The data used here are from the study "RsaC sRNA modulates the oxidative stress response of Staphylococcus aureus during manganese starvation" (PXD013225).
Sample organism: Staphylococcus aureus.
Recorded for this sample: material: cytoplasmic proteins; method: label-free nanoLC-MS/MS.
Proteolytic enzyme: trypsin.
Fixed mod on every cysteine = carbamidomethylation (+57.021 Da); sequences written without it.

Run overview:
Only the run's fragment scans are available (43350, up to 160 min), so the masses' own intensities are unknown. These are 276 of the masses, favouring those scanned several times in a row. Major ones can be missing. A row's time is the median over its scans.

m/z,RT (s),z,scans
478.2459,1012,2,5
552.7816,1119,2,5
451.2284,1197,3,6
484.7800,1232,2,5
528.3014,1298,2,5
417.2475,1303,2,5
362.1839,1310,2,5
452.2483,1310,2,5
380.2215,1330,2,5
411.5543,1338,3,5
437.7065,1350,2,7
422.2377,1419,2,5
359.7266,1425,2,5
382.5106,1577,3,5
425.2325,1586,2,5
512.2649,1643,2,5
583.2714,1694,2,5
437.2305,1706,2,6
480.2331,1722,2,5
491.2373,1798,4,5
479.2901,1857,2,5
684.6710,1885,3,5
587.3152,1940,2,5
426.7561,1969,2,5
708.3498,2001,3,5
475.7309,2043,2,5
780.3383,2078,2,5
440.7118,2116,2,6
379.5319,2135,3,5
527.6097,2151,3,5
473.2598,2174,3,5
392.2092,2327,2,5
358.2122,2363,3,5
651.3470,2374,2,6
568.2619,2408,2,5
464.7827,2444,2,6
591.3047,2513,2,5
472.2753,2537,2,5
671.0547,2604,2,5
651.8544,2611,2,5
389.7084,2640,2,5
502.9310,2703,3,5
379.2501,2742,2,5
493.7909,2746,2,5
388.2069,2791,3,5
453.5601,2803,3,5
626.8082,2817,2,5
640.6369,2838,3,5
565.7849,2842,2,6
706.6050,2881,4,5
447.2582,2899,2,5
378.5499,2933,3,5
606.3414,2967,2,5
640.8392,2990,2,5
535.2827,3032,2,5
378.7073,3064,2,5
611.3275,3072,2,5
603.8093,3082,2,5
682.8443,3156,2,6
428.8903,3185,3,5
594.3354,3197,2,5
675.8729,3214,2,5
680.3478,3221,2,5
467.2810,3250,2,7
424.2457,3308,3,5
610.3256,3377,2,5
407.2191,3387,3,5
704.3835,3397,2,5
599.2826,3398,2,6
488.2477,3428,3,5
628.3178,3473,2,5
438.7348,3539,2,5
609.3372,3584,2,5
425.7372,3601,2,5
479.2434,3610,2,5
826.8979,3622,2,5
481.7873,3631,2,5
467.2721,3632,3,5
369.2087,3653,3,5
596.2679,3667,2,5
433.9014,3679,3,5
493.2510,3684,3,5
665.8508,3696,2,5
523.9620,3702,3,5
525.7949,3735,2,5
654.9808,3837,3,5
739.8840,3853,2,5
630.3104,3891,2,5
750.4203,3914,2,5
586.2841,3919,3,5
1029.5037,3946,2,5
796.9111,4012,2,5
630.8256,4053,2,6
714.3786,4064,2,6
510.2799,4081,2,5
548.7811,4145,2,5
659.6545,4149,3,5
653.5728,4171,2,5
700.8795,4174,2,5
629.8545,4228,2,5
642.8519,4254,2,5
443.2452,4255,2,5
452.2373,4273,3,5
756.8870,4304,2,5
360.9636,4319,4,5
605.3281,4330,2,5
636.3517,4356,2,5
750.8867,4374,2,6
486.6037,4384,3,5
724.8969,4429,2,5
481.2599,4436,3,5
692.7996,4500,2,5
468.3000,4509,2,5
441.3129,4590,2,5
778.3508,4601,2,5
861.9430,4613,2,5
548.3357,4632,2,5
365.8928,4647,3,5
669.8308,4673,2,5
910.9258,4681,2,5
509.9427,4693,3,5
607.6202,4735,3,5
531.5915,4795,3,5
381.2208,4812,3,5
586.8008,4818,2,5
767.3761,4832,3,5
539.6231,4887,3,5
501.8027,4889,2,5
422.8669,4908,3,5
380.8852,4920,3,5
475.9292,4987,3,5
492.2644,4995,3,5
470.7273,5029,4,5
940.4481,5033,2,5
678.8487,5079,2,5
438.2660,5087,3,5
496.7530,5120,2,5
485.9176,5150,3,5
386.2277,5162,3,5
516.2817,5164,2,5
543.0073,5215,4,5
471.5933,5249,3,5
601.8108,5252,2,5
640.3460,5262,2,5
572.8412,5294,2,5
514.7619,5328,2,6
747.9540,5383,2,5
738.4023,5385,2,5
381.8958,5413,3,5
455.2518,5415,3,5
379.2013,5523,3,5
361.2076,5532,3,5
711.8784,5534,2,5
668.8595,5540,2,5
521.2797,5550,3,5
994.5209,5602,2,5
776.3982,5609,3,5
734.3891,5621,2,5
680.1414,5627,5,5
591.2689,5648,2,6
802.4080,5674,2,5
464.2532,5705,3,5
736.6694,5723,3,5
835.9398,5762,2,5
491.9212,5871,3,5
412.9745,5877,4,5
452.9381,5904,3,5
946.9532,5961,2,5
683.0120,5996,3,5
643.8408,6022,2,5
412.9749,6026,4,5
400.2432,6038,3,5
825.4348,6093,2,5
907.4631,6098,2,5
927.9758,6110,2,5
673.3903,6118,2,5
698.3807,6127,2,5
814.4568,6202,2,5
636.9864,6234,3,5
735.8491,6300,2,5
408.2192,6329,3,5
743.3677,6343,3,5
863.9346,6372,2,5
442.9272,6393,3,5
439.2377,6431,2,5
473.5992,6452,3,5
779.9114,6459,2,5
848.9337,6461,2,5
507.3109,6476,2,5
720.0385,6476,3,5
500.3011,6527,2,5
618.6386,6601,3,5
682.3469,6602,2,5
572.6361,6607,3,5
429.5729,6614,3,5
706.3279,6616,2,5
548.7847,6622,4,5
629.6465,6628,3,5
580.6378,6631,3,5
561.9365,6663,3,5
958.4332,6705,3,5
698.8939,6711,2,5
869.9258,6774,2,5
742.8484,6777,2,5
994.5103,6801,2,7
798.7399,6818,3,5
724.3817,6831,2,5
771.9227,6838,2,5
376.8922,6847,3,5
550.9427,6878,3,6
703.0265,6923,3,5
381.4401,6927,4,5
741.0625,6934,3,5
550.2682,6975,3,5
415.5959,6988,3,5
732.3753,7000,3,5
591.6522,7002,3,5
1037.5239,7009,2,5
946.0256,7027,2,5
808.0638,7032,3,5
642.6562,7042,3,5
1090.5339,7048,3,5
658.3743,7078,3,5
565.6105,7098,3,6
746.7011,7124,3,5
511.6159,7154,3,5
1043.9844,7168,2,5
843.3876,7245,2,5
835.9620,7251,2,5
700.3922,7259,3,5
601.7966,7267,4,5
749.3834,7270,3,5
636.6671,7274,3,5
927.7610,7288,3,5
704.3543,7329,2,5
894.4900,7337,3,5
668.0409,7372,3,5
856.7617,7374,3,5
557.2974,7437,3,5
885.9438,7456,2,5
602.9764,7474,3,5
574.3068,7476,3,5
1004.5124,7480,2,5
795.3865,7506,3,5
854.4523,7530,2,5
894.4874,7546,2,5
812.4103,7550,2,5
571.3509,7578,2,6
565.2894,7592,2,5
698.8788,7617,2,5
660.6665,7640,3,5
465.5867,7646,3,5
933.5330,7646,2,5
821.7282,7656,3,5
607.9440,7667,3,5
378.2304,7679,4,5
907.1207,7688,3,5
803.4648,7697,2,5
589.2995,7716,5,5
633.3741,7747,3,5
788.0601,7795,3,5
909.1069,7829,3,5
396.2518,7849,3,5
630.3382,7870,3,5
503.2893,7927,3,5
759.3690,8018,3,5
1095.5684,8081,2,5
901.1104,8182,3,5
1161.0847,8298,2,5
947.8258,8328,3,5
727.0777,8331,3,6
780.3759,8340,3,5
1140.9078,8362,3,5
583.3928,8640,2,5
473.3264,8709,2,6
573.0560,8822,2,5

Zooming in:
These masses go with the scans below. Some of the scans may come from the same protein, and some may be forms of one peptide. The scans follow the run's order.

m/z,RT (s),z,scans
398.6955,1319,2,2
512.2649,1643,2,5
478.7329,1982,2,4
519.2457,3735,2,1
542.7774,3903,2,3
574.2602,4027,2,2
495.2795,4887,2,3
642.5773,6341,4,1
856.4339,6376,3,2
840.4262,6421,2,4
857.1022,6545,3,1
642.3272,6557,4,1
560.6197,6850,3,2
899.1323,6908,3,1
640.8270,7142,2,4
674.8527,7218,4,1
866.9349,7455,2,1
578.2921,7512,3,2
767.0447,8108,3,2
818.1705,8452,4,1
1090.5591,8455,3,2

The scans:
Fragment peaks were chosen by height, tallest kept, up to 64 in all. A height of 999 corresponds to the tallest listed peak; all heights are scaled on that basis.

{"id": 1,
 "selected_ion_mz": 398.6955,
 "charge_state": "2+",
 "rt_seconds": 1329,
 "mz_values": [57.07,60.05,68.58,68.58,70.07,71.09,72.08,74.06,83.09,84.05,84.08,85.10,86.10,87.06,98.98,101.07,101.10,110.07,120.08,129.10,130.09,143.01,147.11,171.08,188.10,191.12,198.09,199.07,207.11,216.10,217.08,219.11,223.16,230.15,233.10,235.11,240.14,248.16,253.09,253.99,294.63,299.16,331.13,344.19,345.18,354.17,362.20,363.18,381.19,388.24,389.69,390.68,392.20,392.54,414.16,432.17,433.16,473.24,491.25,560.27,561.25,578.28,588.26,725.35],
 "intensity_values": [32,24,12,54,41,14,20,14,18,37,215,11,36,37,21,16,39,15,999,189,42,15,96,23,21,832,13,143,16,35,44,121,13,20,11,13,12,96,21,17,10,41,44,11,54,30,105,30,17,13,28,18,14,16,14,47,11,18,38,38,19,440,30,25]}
Call: AFSENTK
Estimated probability: 99%
From: Transketolase (tkt, P66962)
Explained peaks: 60.05 -> immonium S; 74.06 -> immonium T; 84.05 -> immonium E-H2O; 84.08 -> immonium K-NH3; 87.06 -> immonium N; 120.08 -> immonium F; 129.10 -> y1-H2O; 130.09 -> y1-NH3; 147.11 -> y1; 188.10 -> int(NT-CO); 191.12 -> a2; 198.09 -> int(NT-H2O); 199.07 -> int(SE-H2O); 207.11 -> int(FS-CO); 216.10 -> int(NT); 217.08 -> int(SE); 219.11 -> b2; 230.15 -> y2-H2O; 235.11 -> int(FS); 248.16 -> y2; 331.13 -> int(SEN); 344.19 -> y3-H2O; 345.18 -> y3-NH3; 354.17 -> y6-H2O(2+); 362.20 -> y3; 363.18 -> y6(2+); 389.69 -> precursor-H2O(2+); 432.17 -> int(SENT); 473.24 -> y4-H2O; 491.25 -> y4; 560.27 -> y5-H2O; 561.25 -> y5-NH3; 578.28 -> y5; 725.35 -> y6

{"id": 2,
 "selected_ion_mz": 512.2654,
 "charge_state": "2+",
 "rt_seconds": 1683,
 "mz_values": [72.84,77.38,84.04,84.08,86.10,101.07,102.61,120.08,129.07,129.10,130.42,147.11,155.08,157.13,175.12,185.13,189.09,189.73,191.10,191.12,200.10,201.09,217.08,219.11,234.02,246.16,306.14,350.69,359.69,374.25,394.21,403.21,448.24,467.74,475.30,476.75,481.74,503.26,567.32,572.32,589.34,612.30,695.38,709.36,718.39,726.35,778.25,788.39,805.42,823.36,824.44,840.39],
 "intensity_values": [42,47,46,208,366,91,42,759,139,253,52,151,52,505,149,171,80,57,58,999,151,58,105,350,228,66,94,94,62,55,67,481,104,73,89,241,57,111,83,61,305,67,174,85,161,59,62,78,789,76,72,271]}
Against scan 1, this peptide measures about 227.14 Da heavier. Shared peaks include that scan's b2. Moved by the same mass: that scan's y1 to 374.25 (y3 here), y2 to 475.30 (y4 here), y3 to 589.34 (y5 here), y4 to 718.39 (y6 here), y5 to 805.42 (y7 here).
Call: AFSENTKAR
Estimated probability: 99%
From: Transketolase (tkt, P66962)
Explained peaks: 84.04 -> immonium E-H2O; 84.08 -> immonium K-NH3; 120.08 -> immonium F; 175.12 -> y1; 189.09 -> int(SE-CO); 191.12 -> a2; 217.08 -> int(SE); 219.11 -> b2; 246.16 -> y2; 306.14 -> b3; 350.69 -> y6-H2O(2+); 359.69 -> y6(2+); 374.25 -> y3; 394.21 -> y7-H2O(2+); 403.21 -> y7(2+); 467.74 -> y8-H2O(2+); 475.30 -> y4; 476.75 -> y8(2+); 503.26 -> precursor-H2O(2+); 572.32 -> y5-NH3; 589.34 -> y5; 718.39 -> y6; 788.39 -> y7-NH3; 805.42 -> y7

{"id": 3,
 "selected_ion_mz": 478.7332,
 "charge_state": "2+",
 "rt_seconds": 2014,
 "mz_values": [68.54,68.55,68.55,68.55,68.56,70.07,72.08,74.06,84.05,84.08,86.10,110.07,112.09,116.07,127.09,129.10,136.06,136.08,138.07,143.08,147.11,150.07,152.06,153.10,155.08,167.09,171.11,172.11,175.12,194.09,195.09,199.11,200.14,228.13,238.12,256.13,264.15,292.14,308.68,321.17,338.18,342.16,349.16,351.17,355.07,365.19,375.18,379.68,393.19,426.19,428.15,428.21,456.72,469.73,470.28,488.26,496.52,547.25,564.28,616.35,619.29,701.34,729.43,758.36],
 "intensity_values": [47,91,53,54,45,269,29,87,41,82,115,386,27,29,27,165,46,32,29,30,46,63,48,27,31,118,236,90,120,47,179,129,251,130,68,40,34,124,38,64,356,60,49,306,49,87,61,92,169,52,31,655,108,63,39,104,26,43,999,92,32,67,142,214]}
Call: TPGHPEYR
Estimated probability: 99%
From: Transketolase (tkt, P66962)
Explained peaks: 70.07 -> immonium P; 74.06 -> a1; 84.05 -> immonium E-H2O; 110.07 -> immonium H; 112.09 -> immonium R-NH3; 127.09 -> int(PG-CO); 136.08 -> immonium Y; 155.08 -> int(PG); 167.09 -> int(GH-CO); 171.11 -> a2; 175.12 -> y1; 195.09 -> int(GH); 199.11 -> b2; 228.13 -> a3; 238.12 -> b3-H2O; 256.13 -> b3; 292.14 -> int(PGH); 338.18 -> y2; 342.16 -> y5-H2O(2+); 351.17 -> y5(2+); 365.19 -> a4; 375.18 -> b4-H2O; 379.68 -> y6(2+); 393.19 -> b4; 428.21 -> y7(2+); 469.73 -> precursor-H2O(2+); 547.25 -> y4-NH3; 564.28 -> y4; 619.29 -> b6; 701.34 -> y5; 758.36 -> y6

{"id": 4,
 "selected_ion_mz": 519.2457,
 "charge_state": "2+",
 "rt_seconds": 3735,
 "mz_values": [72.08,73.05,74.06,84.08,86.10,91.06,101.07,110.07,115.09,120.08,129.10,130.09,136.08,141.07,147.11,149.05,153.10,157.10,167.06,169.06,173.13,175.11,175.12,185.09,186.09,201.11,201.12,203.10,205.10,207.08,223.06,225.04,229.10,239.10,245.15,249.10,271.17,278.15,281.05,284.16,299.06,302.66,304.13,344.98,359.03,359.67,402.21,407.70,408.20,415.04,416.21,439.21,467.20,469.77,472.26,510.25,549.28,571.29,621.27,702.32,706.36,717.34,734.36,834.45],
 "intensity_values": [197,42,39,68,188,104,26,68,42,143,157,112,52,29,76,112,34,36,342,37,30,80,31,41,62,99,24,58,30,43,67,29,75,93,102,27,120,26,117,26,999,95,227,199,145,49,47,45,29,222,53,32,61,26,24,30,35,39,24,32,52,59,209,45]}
Call: ANSGHPGLPMG
Estimated probability: 99%
From: Transketolase (tkt, P66962)
Explained peaks: 86.10 -> immonium L/I; 110.07 -> immonium H; 169.06 -> b2-NH3; 186.09 -> b2; 207.08 -> y2; 304.13 -> y3; 407.70 -> b9-NH3(2+); 416.21 -> b9(2+); 439.21 -> a5; 467.20 -> b5; 571.29 -> y6; 621.27 -> b7; 706.36 -> a8; 717.34 -> b8-NH3; 734.36 -> b8

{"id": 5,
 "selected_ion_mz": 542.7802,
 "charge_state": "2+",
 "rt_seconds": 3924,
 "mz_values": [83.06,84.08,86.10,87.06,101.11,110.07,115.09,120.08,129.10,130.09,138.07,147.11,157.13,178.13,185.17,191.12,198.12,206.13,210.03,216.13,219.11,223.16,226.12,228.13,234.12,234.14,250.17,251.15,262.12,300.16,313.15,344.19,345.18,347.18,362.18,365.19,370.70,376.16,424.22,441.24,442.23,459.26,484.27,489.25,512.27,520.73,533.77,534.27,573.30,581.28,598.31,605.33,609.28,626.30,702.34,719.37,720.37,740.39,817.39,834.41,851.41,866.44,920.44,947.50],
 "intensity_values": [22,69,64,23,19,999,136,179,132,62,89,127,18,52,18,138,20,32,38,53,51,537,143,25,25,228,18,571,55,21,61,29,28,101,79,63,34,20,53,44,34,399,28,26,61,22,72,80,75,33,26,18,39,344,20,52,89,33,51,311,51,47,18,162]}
Call: HLNFNPQSK
Estimated probability: 99%
From: Transketolase (tkt, P66962)
Explained peaks: 84.08 -> immonium K-NH3; 86.10 -> immonium L/I; 87.06 -> immonium N; 101.11 -> immonium K; 110.07 -> immonium H; 120.08 -> immonium F; 129.10 -> y1-H2O; 130.09 -> y1-NH3; 147.11 -> y1; 198.12 -> int(PQ-CO); 216.13 -> y2-H2O; 223.16 -> a2; 226.12 -> int(PQ); 228.13 -> int(LN); 234.12 -> int(NF-CO); 234.14 -> y2; 251.15 -> b2; 262.12 -> int(NF); 313.15 -> int(PQS); 344.19 -> y3-H2O; 345.18 -> y3-NH3; 347.18 -> b3-H2O; 362.18 -> b6(2+); 365.19 -> b3; 376.16 -> int(NFN); 441.24 -> y4-H2O; 442.23 -> y4-NH3; 459.26 -> y4; 484.27 -> a4; 489.25 -> int(LNFN); 512.27 -> b4; 533.77 -> precursor-H2O(2+); 534.27 -> precursor-NH3(2+); 573.30 -> y5; 598.31 -> a5; 609.28 -> b5-NH3; 626.30 -> b5; 720.37 -> y6; 817.39 -> y7-NH3; 834.41 -> y7; 851.41 -> b7; 920.44 -> b8-H2O; 947.50 -> y8

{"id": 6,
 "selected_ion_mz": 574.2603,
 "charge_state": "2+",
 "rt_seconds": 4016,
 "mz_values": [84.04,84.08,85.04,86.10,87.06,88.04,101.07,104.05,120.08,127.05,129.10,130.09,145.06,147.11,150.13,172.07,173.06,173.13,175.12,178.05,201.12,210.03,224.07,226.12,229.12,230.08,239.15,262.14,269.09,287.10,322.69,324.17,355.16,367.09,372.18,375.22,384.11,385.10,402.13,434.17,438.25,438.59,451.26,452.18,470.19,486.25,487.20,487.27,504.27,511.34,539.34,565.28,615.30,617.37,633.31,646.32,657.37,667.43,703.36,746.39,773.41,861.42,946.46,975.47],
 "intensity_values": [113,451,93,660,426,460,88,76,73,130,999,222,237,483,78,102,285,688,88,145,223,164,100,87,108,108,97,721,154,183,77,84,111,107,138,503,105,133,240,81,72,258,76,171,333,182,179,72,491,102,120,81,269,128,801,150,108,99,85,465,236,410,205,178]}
Call: DGNDLEEIDK
Estimated probability: 99%
From: Transketolase (tkt, P66962)
Explained peaks: 84.04 -> immonium E-H2O; 84.08 -> immonium K-NH3; 86.10 -> immonium L/I; 87.06 -> immonium N; 88.04 -> a1; 129.10 -> y1-H2O; 130.09 -> y1-NH3; 145.06 -> a2; 147.11 -> y1; 172.07 -> int(GN); 173.06 -> b2; 201.12 -> int(DL-CO); 229.12 -> int(DL); 230.08 -> int(ND); 262.14 -> y2; 269.09 -> b3-H2O; 287.10 -> b3; 372.18 -> int(LEE); 375.22 -> y3; 384.11 -> b4-H2O; 385.10 -> b4-NH3; 402.13 -> b4; 486.25 -> y4-H2O; 487.20 -> int(DLEE); 504.27 -> y4; 615.30 -> y5-H2O; 633.31 -> y5; 746.39 -> y6; 861.42 -> y7; 975.47 -> y8

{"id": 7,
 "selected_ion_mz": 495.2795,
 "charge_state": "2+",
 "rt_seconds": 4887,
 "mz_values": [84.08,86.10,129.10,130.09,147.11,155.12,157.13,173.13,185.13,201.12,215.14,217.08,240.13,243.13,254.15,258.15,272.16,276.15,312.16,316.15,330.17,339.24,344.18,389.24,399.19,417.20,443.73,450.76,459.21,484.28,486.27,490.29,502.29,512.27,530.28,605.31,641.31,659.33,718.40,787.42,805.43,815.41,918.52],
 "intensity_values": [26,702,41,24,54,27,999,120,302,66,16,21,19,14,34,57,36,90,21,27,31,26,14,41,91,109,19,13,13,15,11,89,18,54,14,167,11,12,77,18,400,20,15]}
Call: ALSIDTIEK
Estimated probability: 99%
From: Transketolase (tkt, P66962)
Explained peaks: 84.08 -> immonium K-NH3; 86.10 -> immonium L/I; 129.10 -> y1-H2O; 130.09 -> y1-NH3; 147.11 -> y1; 157.13 -> a2; 173.13 -> int(LS-CO); 185.13 -> b2; 201.12 -> int(LS); 215.14 -> int(TI); 217.08 -> int(DT); 243.13 -> int(IE); 254.15 -> b3-H2O; 258.15 -> y2-H2O; 272.16 -> b3; 276.15 -> y2; 312.16 -> int(IDT-H2O); 316.15 -> int(SID); 330.17 -> int(IDT); 344.18 -> int(TIE); 389.24 -> y3; 417.20 -> int(SIDT); 450.76 -> y8-H2O(2+); 459.21 -> int(DTIE); 486.27 -> precursor-H2O(2+); 490.29 -> y4; 605.31 -> y5; 718.40 -> y6; 787.42 -> y7-H2O; 805.43 -> y7; 918.52 -> y8

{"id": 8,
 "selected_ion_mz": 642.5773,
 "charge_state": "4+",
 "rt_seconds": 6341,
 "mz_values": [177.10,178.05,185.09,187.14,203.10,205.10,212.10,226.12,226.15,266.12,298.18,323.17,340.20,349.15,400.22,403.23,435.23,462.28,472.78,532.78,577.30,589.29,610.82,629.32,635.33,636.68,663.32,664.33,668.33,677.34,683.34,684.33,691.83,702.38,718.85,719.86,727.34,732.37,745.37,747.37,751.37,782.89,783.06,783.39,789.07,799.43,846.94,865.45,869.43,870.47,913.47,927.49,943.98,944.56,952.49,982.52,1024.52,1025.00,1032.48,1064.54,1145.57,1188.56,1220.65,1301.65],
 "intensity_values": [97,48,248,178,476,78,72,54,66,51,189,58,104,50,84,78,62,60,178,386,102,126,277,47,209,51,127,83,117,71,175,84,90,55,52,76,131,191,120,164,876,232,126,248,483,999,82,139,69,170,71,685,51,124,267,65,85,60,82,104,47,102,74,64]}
Call: TTIGFGSPNKAGTN[+0.9840]GVHGAPLGEVER
Estimated probability: 99%
From: Transketolase (tkt, P66962)
Explained peaks: 177.10 -> int(GF-CO); 185.09 -> b2-H2O; 203.10 -> b2; 205.10 -> int(GF); 212.10 -> int(PN); 226.12 -> int(GAP); 266.12 -> int(HGA); 298.18 -> b3-H2O; 340.20 -> int(PNK); 349.15 -> int(GFGS); 400.22 -> y7(2+); 403.23 -> y3; 532.78 -> y10(2+); 577.30 -> b6; 589.29 -> y5; 610.82 -> y12(2+); 635.33 -> y19(3+); 664.33 -> b7; 668.33 -> y13(2+); 683.34 -> y21(3+); 702.38 -> y6; 718.85 -> y14(2+); 732.37 -> y22(3+); 747.37 -> y15(2+); 751.37 -> y23(3+); 782.89 -> y16(2+); 783.39 -> y16(2+) iso1; 789.07 -> y24(3+); 799.43 -> y7; 846.94 -> y17(2+); 870.47 -> y8; 927.49 -> y9; 943.98 -> y19-NH3(2+); 952.49 -> y19(2+); 1024.52 -> y21(2+); 1064.54 -> y10

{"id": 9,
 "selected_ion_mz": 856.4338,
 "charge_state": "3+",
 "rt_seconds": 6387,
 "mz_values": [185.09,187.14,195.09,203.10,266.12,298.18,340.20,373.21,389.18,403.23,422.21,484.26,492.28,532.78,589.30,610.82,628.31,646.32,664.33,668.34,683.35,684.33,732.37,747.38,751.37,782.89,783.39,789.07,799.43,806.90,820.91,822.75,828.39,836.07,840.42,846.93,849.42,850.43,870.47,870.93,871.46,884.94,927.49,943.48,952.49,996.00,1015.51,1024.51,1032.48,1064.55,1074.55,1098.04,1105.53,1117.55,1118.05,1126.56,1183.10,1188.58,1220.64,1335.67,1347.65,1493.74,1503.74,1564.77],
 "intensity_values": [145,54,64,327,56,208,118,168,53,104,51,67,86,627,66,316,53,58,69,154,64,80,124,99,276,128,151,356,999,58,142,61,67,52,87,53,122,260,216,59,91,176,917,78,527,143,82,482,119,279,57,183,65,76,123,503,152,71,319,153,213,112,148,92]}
The same neutral mass as scan 8, in a different charge state. The peaks in common include scan 8's y13(2+), y15(2+), y16(2+), y17(2+), y19(2+), y21(2+), y23(3+) and y24(3+).
Call: TTIGFGSPNKAGTN[+0.9840]GVHGAPLGEVER
Estimated probability: 99%
From: Transketolase (tkt, P66962)
Explained peaks: 185.09 -> b2-H2O; 195.09 -> int(HG); 203.10 -> b2; 266.12 -> int(HGA); 298.18 -> b3-H2O; 340.20 -> int(PNK); 373.21 -> b4; 389.18 -> int(FGSP); 403.23 -> y3; 532.78 -> y10(2+); 589.30 -> y5; 610.82 -> y12(2+); 646.32 -> b7-H2O; 664.33 -> b7; 668.34 -> y13(2+); 747.38 -> y15(2+); 751.37 -> y23(3+); 782.89 -> y16(2+); 783.39 -> y16(2+) iso1; 789.07 -> y24(3+); 799.43 -> y7; 820.91 -> b17(2+); 822.75 -> y25(3+); 840.42 -> b18-H2O(2+); 846.93 -> y17(2+); 849.42 -> b18(2+); 850.43 -> precursor-H2O(3+); 870.47 -> y8; 884.94 -> b19(2+); 927.49 -> y9; 943.48 -> y19-H2O(2+); 952.49 -> y19(2+); 996.00 -> y20(2+); 1015.51 -> y21-H2O(2+); 1024.51 -> y21(2+); 1064.55 -> y10; 1074.55 -> b11; 1098.04 -> y22(2+); 1117.55 -> y23-H2O(2+); 1118.05 -> y23-NH3(2+); 1126.56 -> y23(2+); 1183.10 -> y24(2+); 1188.58 -> b25-NH3(2+); 1220.64 -> y12; 1335.67 -> y13; 1347.65 -> b14; 1493.74 -> y15; 1503.74 -> b16; 1564.77 -> y16

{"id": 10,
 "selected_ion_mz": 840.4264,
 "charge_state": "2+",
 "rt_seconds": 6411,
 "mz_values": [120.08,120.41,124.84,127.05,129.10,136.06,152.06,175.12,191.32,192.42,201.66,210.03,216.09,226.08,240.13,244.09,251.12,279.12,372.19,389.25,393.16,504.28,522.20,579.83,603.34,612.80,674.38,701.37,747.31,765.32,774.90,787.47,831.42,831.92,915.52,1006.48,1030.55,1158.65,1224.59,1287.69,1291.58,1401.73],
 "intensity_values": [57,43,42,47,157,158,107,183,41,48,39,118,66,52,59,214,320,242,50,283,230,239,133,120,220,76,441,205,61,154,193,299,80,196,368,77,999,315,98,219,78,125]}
Call: MFNEKDQLAVDTLR
Estimated probability: 99%
From: Transketolase (tkt, P66962)
Explained peaks: 120.08 -> immonium F; 175.12 -> y1; 226.08 -> int(NE-H2O); 244.09 -> int(NE); 251.12 -> a2; 279.12 -> b2; 372.19 -> int(NEK); 389.25 -> y3; 393.16 -> b3; 504.28 -> y4; 522.20 -> b4; 579.83 -> y10(2+); 603.34 -> y5; 674.38 -> y6; 701.37 -> y12(2+); 747.31 -> b6-H2O; 765.32 -> b6; 774.90 -> y13(2+); 787.47 -> y7; 831.42 -> precursor-H2O(2+); 831.92 -> precursor-NH3(2+); 915.52 -> y8; 1030.55 -> y9; 1158.65 -> y10; 1287.69 -> y11; 1401.73 -> y12

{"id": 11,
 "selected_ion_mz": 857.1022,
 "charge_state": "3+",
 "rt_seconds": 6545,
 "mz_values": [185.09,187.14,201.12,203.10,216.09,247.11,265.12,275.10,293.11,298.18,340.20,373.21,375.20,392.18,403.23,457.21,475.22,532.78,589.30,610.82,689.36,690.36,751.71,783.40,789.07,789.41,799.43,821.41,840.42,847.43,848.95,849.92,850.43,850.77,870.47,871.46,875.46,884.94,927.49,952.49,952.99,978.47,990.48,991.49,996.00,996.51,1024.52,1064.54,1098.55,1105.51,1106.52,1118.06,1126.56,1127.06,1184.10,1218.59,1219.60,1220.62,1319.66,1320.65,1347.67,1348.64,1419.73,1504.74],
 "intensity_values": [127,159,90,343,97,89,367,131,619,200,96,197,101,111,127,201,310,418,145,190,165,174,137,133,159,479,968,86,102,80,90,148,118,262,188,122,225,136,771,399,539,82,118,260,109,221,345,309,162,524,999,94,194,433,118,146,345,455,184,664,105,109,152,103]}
Call: TTIGFGSPNKAGTN[+0.9840]GVHGAPLGEVER with an M+2 precursor
Estimated probability: 85%
Not ruled out: something else (15%)
From: Transketolase (tkt, P66962)
Explained peaks: 185.09 -> b2-H2O; 203.10 -> b2; 298.18 -> b3-H2O; 340.20 -> int(PNK); 373.21 -> b4; 375.20 -> int(IGFG); 403.23 -> y3; 532.78 -> y10(2+); 589.30 -> y5; 610.82 -> y12(2+); 789.07 -> y24(3+); 789.41 -> y24(3+) iso1; 799.43 -> y7; 840.42 -> b18-H2O(2+); 850.43 -> precursor-H2O(3+); 850.77 -> precursor-NH3(3+); 870.47 -> y8; 884.94 -> b19(2+); 927.49 -> y9; 952.49 -> y19(2+); 952.99 -> y19(2+) iso1; 996.00 -> y20(2+); 996.51 -> y20(2+) iso1; 1024.52 -> y21(2+); 1064.54 -> y10; 1118.06 -> y23-NH3(2+); 1126.56 -> y23(2+); 1127.06 -> y23(2+) iso1; 1220.62 -> y12; 1319.66 -> a14; 1320.65 -> a14 iso1; 1347.67 -> b14

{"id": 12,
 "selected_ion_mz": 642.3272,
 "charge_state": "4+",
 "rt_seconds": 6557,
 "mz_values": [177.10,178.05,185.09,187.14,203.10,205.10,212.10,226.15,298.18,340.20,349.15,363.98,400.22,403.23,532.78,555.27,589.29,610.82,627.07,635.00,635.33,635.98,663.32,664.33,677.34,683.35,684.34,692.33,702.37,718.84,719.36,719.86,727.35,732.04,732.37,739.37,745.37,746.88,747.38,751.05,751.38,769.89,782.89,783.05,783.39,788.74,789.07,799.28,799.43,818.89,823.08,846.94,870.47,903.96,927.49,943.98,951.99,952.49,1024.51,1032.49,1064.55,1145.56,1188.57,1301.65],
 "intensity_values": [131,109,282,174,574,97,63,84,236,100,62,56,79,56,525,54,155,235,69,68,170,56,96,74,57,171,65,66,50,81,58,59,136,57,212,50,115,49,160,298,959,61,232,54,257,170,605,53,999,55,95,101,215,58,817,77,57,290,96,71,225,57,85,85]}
Compared with scan 9, this peptide measures about 1.00 Da lighter. Recurring here: that scan's y3, y5, y7, y8, y9, y10, y10(2+) and y12(2+). Moved by the same mass, divided by the ion's charge: that scan's y15(2+) to 746.88, y19(2+) to 951.99, y23(3+) to 751.05, y24(3+) to 788.74.
Call: TTIGFGSPNKAGTNGVHGAPLGEVER
Estimated probability: 90%
From: Transketolase (tkt, P66962)
Explained peaks: 177.10 -> int(GF-CO); 185.09 -> b2-H2O; 203.10 -> b2; 205.10 -> int(GF); 212.10 -> int(PN); 298.18 -> b3-H2O; 340.20 -> int(PNK); 349.15 -> int(GFGS); 400.22 -> y7(2+); 403.23 -> y3; 532.78 -> y10(2+); 589.29 -> y5; 610.82 -> y12(2+); 635.00 -> y19(3+); 664.33 -> b7; 702.37 -> y6; 732.04 -> y22(3+); 746.88 -> y15(2+); 751.05 -> y23(3+); 788.74 -> y24(3+); 799.43 -> y7; 870.47 -> y8; 927.49 -> y9; 951.99 -> y19(2+); 1064.55 -> y10

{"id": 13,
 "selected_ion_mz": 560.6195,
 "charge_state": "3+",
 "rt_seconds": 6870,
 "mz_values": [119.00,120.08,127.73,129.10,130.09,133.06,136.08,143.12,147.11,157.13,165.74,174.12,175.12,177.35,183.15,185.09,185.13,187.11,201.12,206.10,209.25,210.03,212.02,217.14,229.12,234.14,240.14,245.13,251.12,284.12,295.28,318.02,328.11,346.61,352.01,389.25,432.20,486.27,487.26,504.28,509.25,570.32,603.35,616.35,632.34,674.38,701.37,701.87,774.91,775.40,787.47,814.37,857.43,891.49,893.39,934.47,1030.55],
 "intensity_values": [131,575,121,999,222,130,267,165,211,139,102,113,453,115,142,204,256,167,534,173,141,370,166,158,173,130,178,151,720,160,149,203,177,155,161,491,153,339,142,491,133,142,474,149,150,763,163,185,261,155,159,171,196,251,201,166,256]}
Same neutral mass as scan 10, in a different charge state, but 8 min later. Shared peaks include that scan's y3, y4, y5, y6, y7, y9, y12(2+) and y13(2+).
Call: MFNEKDQLAVDTLR
Estimated probability: 99%
From: Transketolase (tkt, P66962)
Explained peaks: 120.08 -> immonium F; 175.12 -> y1; 251.12 -> a2; 389.25 -> y3; 486.27 -> y4-H2O; 504.28 -> y4; 603.35 -> y5; 674.38 -> y6; 701.37 -> y12(2+); 701.87 -> y12(2+) iso1; 774.91 -> y13(2+); 787.47 -> y7; 893.39 -> b7; 1030.55 -> y9

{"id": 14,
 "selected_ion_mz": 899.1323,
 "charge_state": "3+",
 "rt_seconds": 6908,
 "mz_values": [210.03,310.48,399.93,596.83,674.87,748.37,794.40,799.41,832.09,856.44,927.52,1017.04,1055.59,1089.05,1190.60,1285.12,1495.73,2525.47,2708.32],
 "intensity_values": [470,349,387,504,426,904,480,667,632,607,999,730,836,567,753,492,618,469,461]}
Against scan 8, the neutral mass is about 128.09 Da heavier. Moved by the same mass, divided by the ion's charge: scan 8's y7 to 927.52 (y8 here), y9 to 1055.59 (y10 here), y10(2+) to 596.83 (y11(2+) here), y12(2+) to 674.87 (y13(2+) here).
Call: TTIGFGSPNKAGTN[+0.9840]GVHGAPLGEVERK
Estimated probability: 55%
Not ruled out: something else (45%)
From: Transketolase (tkt, P66962), if the peptide is right
Explained peaks: 596.83 -> y11(2+); 674.87 -> y13(2+); 927.52 -> y8; 1055.59 -> y10; 1190.60 -> y24(2+)

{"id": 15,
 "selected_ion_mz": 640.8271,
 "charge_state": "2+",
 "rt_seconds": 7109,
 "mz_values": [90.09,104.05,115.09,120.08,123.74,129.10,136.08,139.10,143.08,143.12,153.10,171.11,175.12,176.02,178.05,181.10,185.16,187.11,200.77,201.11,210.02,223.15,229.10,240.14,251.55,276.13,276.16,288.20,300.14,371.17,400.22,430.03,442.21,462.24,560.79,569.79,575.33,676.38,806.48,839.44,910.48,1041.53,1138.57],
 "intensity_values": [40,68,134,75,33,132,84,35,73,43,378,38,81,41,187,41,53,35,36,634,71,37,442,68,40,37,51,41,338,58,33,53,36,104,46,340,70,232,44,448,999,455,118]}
Call: AAPMAYTLWTR
Estimated probability: 99%
From: Transketolase (tkt, P66962)
Explained peaks: 104.05 -> immonium M; 115.09 -> a2; 136.08 -> immonium Y; 143.08 -> b2; 175.12 -> y1; 201.11 -> int(PM-CO); 229.10 -> int(PM); 240.14 -> b3; 276.16 -> y2; 300.14 -> int(APM); 371.17 -> b4; 442.21 -> b5; 462.24 -> y3; 560.79 -> y9-H2O(2+); 569.79 -> y9(2+); 575.33 -> y4; 676.38 -> y5; 839.44 -> y6; 910.48 -> y7; 1041.53 -> y8; 1138.57 -> y9

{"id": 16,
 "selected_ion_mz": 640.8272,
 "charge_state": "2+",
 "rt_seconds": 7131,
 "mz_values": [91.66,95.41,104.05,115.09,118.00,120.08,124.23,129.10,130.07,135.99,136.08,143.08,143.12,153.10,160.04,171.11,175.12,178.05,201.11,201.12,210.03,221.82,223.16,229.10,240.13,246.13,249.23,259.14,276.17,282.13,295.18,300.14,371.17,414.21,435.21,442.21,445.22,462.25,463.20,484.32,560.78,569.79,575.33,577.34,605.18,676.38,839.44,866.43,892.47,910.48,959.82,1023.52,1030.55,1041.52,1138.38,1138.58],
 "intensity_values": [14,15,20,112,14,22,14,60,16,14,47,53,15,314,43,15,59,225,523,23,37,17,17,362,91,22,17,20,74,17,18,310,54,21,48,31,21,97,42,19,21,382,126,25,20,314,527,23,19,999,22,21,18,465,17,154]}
The same precursor as scan 15 and at about the same time. The peaks in common include scan 15's y3, y4, y5, y6, y7, y8, y9 and y9(2+).
Call: AAPMAYTLWTR
Estimated probability: 99%
From: Transketolase (tkt, P66962)
Explained peaks: 104.05 -> immonium M; 115.09 -> a2; 136.08 -> immonium Y; 143.08 -> b2; 175.12 -> y1; 201.11 -> int(PM-CO); 229.10 -> int(PM); 240.13 -> b3; 259.14 -> y2-NH3; 276.17 -> y2; 300.14 -> int(APM); 371.17 -> b4; 414.21 -> a5; 442.21 -> b5; 445.22 -> y3-NH3; 462.25 -> y3; 463.20 -> int(PMAY); 560.78 -> y9-H2O(2+); 569.79 -> y9(2+); 575.33 -> y4; 676.38 -> y5; 839.44 -> y6; 892.47 -> y7-H2O; 910.48 -> y7; 1023.52 -> y8-H2O; 1041.52 -> y8; 1138.58 -> y9

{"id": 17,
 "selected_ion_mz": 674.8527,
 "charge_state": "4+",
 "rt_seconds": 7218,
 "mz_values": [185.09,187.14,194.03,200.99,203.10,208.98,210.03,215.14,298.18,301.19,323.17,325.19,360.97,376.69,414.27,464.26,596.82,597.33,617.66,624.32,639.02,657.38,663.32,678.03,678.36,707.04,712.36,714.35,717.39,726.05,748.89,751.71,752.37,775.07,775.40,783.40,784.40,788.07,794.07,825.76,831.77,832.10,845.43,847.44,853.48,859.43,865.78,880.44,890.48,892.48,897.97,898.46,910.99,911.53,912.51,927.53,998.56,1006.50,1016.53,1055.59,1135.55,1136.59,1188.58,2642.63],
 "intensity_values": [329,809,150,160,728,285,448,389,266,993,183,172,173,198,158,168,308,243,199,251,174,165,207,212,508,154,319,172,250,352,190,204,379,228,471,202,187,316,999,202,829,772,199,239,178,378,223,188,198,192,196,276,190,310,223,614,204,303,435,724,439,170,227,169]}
Call: TTIGFGSPNKAGTN[+0.9840]GVHGAPLGEVERK with an M+1 precursor
Estimated probability: 80%
Not ruled out: TTIGFGSPN[+0.9840]KAGTNGVHGAPLGEVERK with an M+1 precursor (10%)
From: Transketolase (tkt, P66962)
Explained peaks, assuming the first: 185.09 -> b2-H2O; 203.10 -> b2; 298.18 -> b3-H2O; 464.26 -> y8(2+); 596.82 -> y11(2+); 678.03 -> y20(3+); 678.36 -> y20(3+) iso1; 707.04 -> y21(3+); 717.39 -> y6; 726.05 -> y22(3+); 752.37 -> b16(2+); 775.07 -> y23(3+); 775.40 -> y23(3+) iso1; 794.07 -> y24(3+); 831.77 -> y25(3+); 910.99 -> y18(2+); 927.53 -> y8; 998.56 -> y9; 1016.53 -> y20(2+); 1055.59 -> y10; 1188.58 -> b25-NH3(2+)

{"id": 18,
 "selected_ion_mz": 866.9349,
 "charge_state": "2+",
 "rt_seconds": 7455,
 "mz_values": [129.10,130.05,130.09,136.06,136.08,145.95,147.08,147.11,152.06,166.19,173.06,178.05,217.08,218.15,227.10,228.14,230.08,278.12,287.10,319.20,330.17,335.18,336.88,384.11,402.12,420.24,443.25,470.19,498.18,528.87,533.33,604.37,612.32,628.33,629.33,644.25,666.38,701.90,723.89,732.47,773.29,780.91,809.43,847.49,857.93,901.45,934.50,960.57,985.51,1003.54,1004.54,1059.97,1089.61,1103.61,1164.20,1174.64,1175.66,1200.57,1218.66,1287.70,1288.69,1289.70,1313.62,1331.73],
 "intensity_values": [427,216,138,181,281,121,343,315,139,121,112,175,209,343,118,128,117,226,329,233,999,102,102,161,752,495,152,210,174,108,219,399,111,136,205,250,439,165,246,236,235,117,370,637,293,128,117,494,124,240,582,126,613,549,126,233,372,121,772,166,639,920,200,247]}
Against scan 6, this peptide measures about 585.35 Da heavier. Shared peaks include scan 6's b2, b3, b4 and y1. Shifted by that mass: scan 6's y2 to 847.49 (y8 here), y3 to 960.57 (y9 here), y4 to 1089.61 (y10 here), y5 to 1218.66 (y11 here), y6 to 1331.73 (y12 here).
Call: DGNDLEEIDKAITTAK
Estimated probability: 99%
From: Transketolase (tkt, P66962)
Explained peaks: 129.10 -> y1-H2O; 130.09 -> y1-NH3; 147.11 -> y1; 173.06 -> b2; 218.15 -> y2; 230.08 -> int(ND); 287.10 -> b3; 319.20 -> y3; 384.11 -> b4-H2O; 402.12 -> b4; 420.24 -> y4; 498.18 -> b5-NH3; 533.33 -> y5; 604.37 -> y6; 644.25 -> b6; 666.38 -> y12(2+); 723.89 -> y13(2+); 732.47 -> y7; 773.29 -> b7; 780.91 -> y14(2+); 809.43 -> y15(2+); 847.49 -> y8; 857.93 -> precursor-H2O(2+); 960.57 -> y9; 1089.61 -> y10; 1218.66 -> y11; 1313.62 -> b12; 1331.73 -> y12

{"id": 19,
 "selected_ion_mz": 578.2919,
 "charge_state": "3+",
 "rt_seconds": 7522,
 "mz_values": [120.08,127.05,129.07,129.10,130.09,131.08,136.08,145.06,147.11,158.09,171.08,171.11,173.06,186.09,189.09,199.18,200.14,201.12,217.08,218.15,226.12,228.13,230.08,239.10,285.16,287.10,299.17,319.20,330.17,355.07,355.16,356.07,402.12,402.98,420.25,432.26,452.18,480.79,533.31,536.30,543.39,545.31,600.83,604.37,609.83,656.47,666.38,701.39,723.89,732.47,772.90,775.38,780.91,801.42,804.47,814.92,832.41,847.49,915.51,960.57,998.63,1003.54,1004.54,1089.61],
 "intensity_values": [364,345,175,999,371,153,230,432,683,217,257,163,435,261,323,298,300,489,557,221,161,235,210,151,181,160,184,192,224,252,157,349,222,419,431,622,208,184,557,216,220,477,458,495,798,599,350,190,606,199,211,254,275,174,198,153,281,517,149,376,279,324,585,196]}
The same neutral mass as scan 18, in a different charge state. Recurring here: scan 18's y6, y7, y8, y9, y10, y12(2+), y13(2+) and y14(2+).
Call: DGNDLEEIDKAITTAK
Estimated probability: 99%
From: Transketolase (tkt, P66962)
Explained peaks: 129.10 -> y1-H2O; 130.09 -> y1-NH3; 145.06 -> a2; 147.11 -> y1; 173.06 -> b2; 200.14 -> y2-H2O; 201.12 -> y2-NH3; 218.15 -> y2; 230.08 -> int(ND); 287.10 -> b3; 319.20 -> y3; 402.12 -> b4; 420.25 -> y4; 480.79 -> y9(2+); 536.30 -> y10-H2O(2+); 545.31 -> y10(2+); 600.83 -> y11-H2O(2+); 604.37 -> y6; 609.83 -> y11(2+); 666.38 -> y12(2+); 723.89 -> y13(2+); 732.47 -> y7; 780.91 -> y14(2+); 847.49 -> y8; 960.57 -> y9; 1089.61 -> y10

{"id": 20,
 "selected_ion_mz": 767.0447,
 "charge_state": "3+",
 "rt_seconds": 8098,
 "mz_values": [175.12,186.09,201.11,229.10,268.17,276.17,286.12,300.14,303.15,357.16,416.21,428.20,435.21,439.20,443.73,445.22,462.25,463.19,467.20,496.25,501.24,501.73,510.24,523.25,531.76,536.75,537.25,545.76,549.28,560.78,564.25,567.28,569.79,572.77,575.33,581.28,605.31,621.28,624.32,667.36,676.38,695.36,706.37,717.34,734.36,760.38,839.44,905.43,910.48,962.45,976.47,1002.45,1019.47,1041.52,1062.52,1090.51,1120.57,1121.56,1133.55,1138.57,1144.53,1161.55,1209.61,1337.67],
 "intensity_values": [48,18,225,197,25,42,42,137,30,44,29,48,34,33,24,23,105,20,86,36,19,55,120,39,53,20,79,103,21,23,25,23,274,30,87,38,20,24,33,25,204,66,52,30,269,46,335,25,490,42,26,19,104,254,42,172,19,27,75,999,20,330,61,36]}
Relative to scan 16, this peptide measures about 1018.47 Da heavier. Shared peaks include scan 16's y3, y4, y5, y6, y7, y8, y9 and y9(2+). Shifted by that mass: scan 16's b2 to 1161.55 (b13 here).
Call: ANSGHPGLPMGAAPMAYTLWTR
Estimated probability: 99%
From: Transketolase (tkt, P66962)
Explained peaks: 175.12 -> y1; 186.09 -> b2; 201.11 -> int(PM-CO); 229.10 -> int(PM); 268.17 -> int(PGL); 276.17 -> y2; 286.12 -> int(PMG); 300.14 -> int(APM); 357.16 -> int(PMGA); 416.21 -> b9(2+); 428.20 -> int(PMGAA); 439.20 -> a5; 445.22 -> y3-NH3; 462.25 -> y3; 467.20 -> b5; 501.24 -> b11-H2O(2+); 501.73 -> b11-NH3(2+); 510.24 -> b11(2+); 536.75 -> b12-H2O(2+); 537.25 -> b12-NH3(2+); 545.76 -> b12(2+); 560.78 -> y9-H2O(2+); 564.25 -> b6; 569.79 -> y9(2+); 572.77 -> b13-NH3(2+); 575.33 -> y4; 581.28 -> b13(2+); 605.31 -> y10(2+); 676.38 -> y5; 706.37 -> a8; 717.34 -> b8-NH3; 734.36 -> b8; 839.44 -> y6; 910.48 -> y7; 962.45 -> b10; 1002.45 -> b11-NH3; 1019.47 -> b11; 1041.52 -> y8; 1062.52 -> a12; 1090.51 -> b12; 1120.57 -> y9-H2O; 1121.56 -> y9-NH3; 1133.55 -> a13; 1138.57 -> y9; 1144.53 -> b13-NH3; 1161.55 -> b13; 1209.61 -> y10; 1337.67 -> y12

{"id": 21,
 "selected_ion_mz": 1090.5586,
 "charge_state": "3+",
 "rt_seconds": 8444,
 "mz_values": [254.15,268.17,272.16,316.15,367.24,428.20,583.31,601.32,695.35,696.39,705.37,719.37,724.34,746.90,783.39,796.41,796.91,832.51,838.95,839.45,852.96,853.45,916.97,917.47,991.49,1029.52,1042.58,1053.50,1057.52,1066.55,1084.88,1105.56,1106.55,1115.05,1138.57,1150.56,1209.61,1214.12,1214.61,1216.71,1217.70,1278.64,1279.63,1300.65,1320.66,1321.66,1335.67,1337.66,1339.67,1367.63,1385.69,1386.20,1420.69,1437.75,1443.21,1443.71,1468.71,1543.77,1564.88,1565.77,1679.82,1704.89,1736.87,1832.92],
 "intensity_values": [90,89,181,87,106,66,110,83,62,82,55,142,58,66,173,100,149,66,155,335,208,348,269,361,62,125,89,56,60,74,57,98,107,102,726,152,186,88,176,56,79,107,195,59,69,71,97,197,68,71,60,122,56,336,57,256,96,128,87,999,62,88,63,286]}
Compared with scan 20, the neutral mass is about 970.54 Da heavier. Recurring here: scan 20's y6, y9, y10 and y12. Moved by the same mass, divided by the ion's charge: scan 20's b5 to 1437.75 (b14 here), b8 to 1704.89 (b17 here), b13(2+) to 1066.55 (b22(2+) here).
Call: ALSIDTIEKANSGHPGLPMGAAPMAYTLWTR
Estimated probability: 99%
From: Transketolase (tkt, P66962)
Explained peaks: 254.15 -> b3-H2O; 268.17 -> int(PGL); 272.16 -> b3; 316.15 -> int(SID); 367.24 -> b4-H2O; 428.20 -> int(PMGAA); 583.31 -> b6-H2O; 601.32 -> b6; 696.39 -> b7-H2O; 719.37 -> b14(2+); 783.39 -> y14(2+); 796.41 -> b16(2+); 796.91 -> b16(2+) iso1; 839.45 -> y6; 852.96 -> b17(2+); 916.97 -> y17(2+); 917.47 -> y17(2+) iso1; 1042.58 -> b10; 1057.52 -> y20(2+); 1066.55 -> b22(2+); 1084.88 -> precursor-NH3(3+); 1105.56 -> y21-H2O(2+); 1106.55 -> b23-NH3(2+); 1138.57 -> y9; 1209.61 -> y10; 1214.12 -> y23(2+); 1214.61 -> y23(2+) iso1; 1278.64 -> y24(2+); 1320.66 -> y12-NH3; 1321.66 -> y12-NH3 iso1; 1337.66 -> y12; 1339.67 -> b27-NH3(2+); 1385.69 -> y26(2+); 1386.20 -> y26(2+) iso1; 1420.69 -> b14-NH3; 1437.75 -> b14; 1443.21 -> y27(2+); 1468.71 -> y13; 1565.77 -> y14; 1704.89 -> b17; 1832.92 -> y17

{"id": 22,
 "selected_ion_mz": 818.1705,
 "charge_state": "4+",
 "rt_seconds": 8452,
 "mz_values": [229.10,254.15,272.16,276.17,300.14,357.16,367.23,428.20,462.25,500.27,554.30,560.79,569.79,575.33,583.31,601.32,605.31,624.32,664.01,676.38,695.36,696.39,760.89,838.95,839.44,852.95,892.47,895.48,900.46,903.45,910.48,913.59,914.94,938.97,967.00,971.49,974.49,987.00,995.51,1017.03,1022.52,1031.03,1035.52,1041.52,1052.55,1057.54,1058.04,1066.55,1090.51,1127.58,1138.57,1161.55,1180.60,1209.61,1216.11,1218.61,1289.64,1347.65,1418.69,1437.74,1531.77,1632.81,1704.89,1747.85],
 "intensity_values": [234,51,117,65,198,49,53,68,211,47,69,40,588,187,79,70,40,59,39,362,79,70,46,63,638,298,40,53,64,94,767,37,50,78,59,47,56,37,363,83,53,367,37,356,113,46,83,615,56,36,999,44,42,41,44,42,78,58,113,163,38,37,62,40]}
Same neutral mass as scan 21, in a different charge state and at about the same time. Recurring here: that scan's b6, b14, b17, b17(2+), b22(2+), y6, y9 and y10.
Call: ALSIDTIEKANSGHPGLPMGAAPMAYTLWTR
Estimated probability: 99%
From: Transketolase (tkt, P66962)
Explained peaks: 229.10 -> int(PM); 254.15 -> b3-H2O; 272.16 -> b3; 276.17 -> y2; 300.14 -> int(APM); 357.16 -> int(PMGA); 367.23 -> b4-H2O; 428.20 -> int(PMGAA); 462.25 -> y3; 500.27 -> b5; 560.79 -> y9-H2O(2+); 569.79 -> y9(2+); 575.33 -> y4; 583.31 -> b6-H2O; 601.32 -> b6; 605.31 -> y10(2+); 664.01 -> b20(3+); 676.38 -> y5; 696.39 -> b7-H2O; 839.44 -> y6; 852.95 -> b17(2+); 892.47 -> y7-H2O; 910.48 -> y7; 967.00 -> b19(2+); 987.00 -> b20-NH3(2+); 995.51 -> b20(2+); 1022.52 -> b21-NH3(2+); 1031.03 -> b21(2+); 1041.52 -> y8; 1058.04 -> b22-NH3(2+); 1066.55 -> b22(2+); 1138.57 -> y9; 1180.60 -> b24(2+); 1209.61 -> y10; 1216.11 -> b25(2+); 1437.74 -> b14; 1704.89 -> b17

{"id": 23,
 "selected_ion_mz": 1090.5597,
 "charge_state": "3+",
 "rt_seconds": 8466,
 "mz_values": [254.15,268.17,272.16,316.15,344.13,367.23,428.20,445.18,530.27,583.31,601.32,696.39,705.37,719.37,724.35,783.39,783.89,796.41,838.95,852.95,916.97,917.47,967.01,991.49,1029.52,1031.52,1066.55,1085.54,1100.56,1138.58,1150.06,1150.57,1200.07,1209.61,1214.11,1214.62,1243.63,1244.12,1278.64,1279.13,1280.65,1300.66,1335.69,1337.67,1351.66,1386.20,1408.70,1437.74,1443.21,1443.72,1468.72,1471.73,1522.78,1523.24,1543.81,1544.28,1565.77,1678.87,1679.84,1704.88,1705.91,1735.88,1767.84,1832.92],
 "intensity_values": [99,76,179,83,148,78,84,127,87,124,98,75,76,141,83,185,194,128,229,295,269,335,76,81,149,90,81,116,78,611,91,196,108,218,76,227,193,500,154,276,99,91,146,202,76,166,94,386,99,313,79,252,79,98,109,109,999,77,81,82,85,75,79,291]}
Same precursor as scan 21 and at about the same time. Recurring here: that scan's y13, y14, y14(2+), y17, y17(2+), y23(2+), y24(2+) and y27(2+).
Call: ALSIDTIEKANSGHPGLPMGAAPMAYTLWTR
Estimated probability: 90%
From: Transketolase (tkt, P66962)
Explained peaks: 254.15 -> b3-H2O; 268.17 -> int(PGL); 272.16 -> b3; 316.15 -> int(SID); 367.23 -> b4-H2O; 583.31 -> b6-H2O; 601.32 -> b6; 696.39 -> b7-H2O; 719.37 -> b14(2+); 783.39 -> y14(2+); 783.89 -> y14(2+) iso1; 796.41 -> b16(2+); 852.95 -> b17(2+); 916.97 -> y17(2+); 917.47 -> y17(2+) iso1; 967.01 -> b19(2+); 1066.55 -> b22(2+); 1138.58 -> y9; 1150.06 -> y22(2+); 1150.57 -> y22(2+) iso1; 1209.61 -> y10; 1214.11 -> y23(2+); 1278.64 -> y24(2+); 1280.65 -> y11; 1300.66 -> b13; 1337.67 -> y12; 1437.74 -> b14; 1443.21 -> y27(2+); 1443.72 -> y27(2+) iso1; 1468.72 -> y13; 1565.77 -> y14; 1678.87 -> y15; 1704.88 -> b17; 1735.88 -> y16; 1832.92 -> y17

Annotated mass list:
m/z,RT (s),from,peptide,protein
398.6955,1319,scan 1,AFSENTK,tkt
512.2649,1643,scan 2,AFSENTKAR,tkt
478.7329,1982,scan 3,TPGHPEYR,tkt
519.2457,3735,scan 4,ANSGHPGLPMG,tkt
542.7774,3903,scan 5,HLNFNPQSK,tkt
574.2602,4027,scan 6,DGNDLEEIDK,tkt
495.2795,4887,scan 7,ALSIDTIEK,tkt
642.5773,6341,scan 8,TTIGFGSPNKAGTN[+0.9840]GVHGAPLGEVER,tkt
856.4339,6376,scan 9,TTIGFGSPNKAGTN[+0.9840]GVHGAPLGEVER,tkt
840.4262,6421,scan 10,MFNEKDQLAVDTLR,tkt
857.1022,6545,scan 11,TTIGFGSPNKAGTN[+0.9840]GVHGAPLGEVER with an M+2 precursor,tkt
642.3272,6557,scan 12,TTIGFGSPNKAGTNGVHGAPLGEVER,tkt
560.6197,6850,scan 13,MFNEKDQLAVDTLR,tkt
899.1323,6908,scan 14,TTIGFGSPNKAGTN[+0.9840]GVHGAPLGEVERK (uncertain),"tkt, if the peptide is right"
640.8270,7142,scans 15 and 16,AAPMAYTLWTR,tkt
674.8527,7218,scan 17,TTIGFGSPNKAGTN[+0.9840]GVHGAPLGEVERK with an M+1 precursor (uncertain),tkt
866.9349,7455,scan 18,DGNDLEEIDKAITTAK,tkt
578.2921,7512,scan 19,DGNDLEEIDKAITTAK,tkt
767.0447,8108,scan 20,ANSGHPGLPMGAAPMAYTLWTR,tkt
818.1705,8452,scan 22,ALSIDTIEKANSGHPGLPMGAAPMAYTLWTR,tkt
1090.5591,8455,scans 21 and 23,ALSIDTIEKANSGHPGLPMGAAPMAYTLWTR,tkt

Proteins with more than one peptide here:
- Scans 1, 2, 3, 4, 5, 6, 7, 8, 9, 10, 11, 12, 13, 15, 16, 17, 18, 19, 20, 21, 22 and 23: 14 peptides of Transketolase (tkt, P66962). These scans cover residues 1-54, 98-105, 197-205, 218-233 and 245-271 of its 662 residues. Scan 14 may belong here too.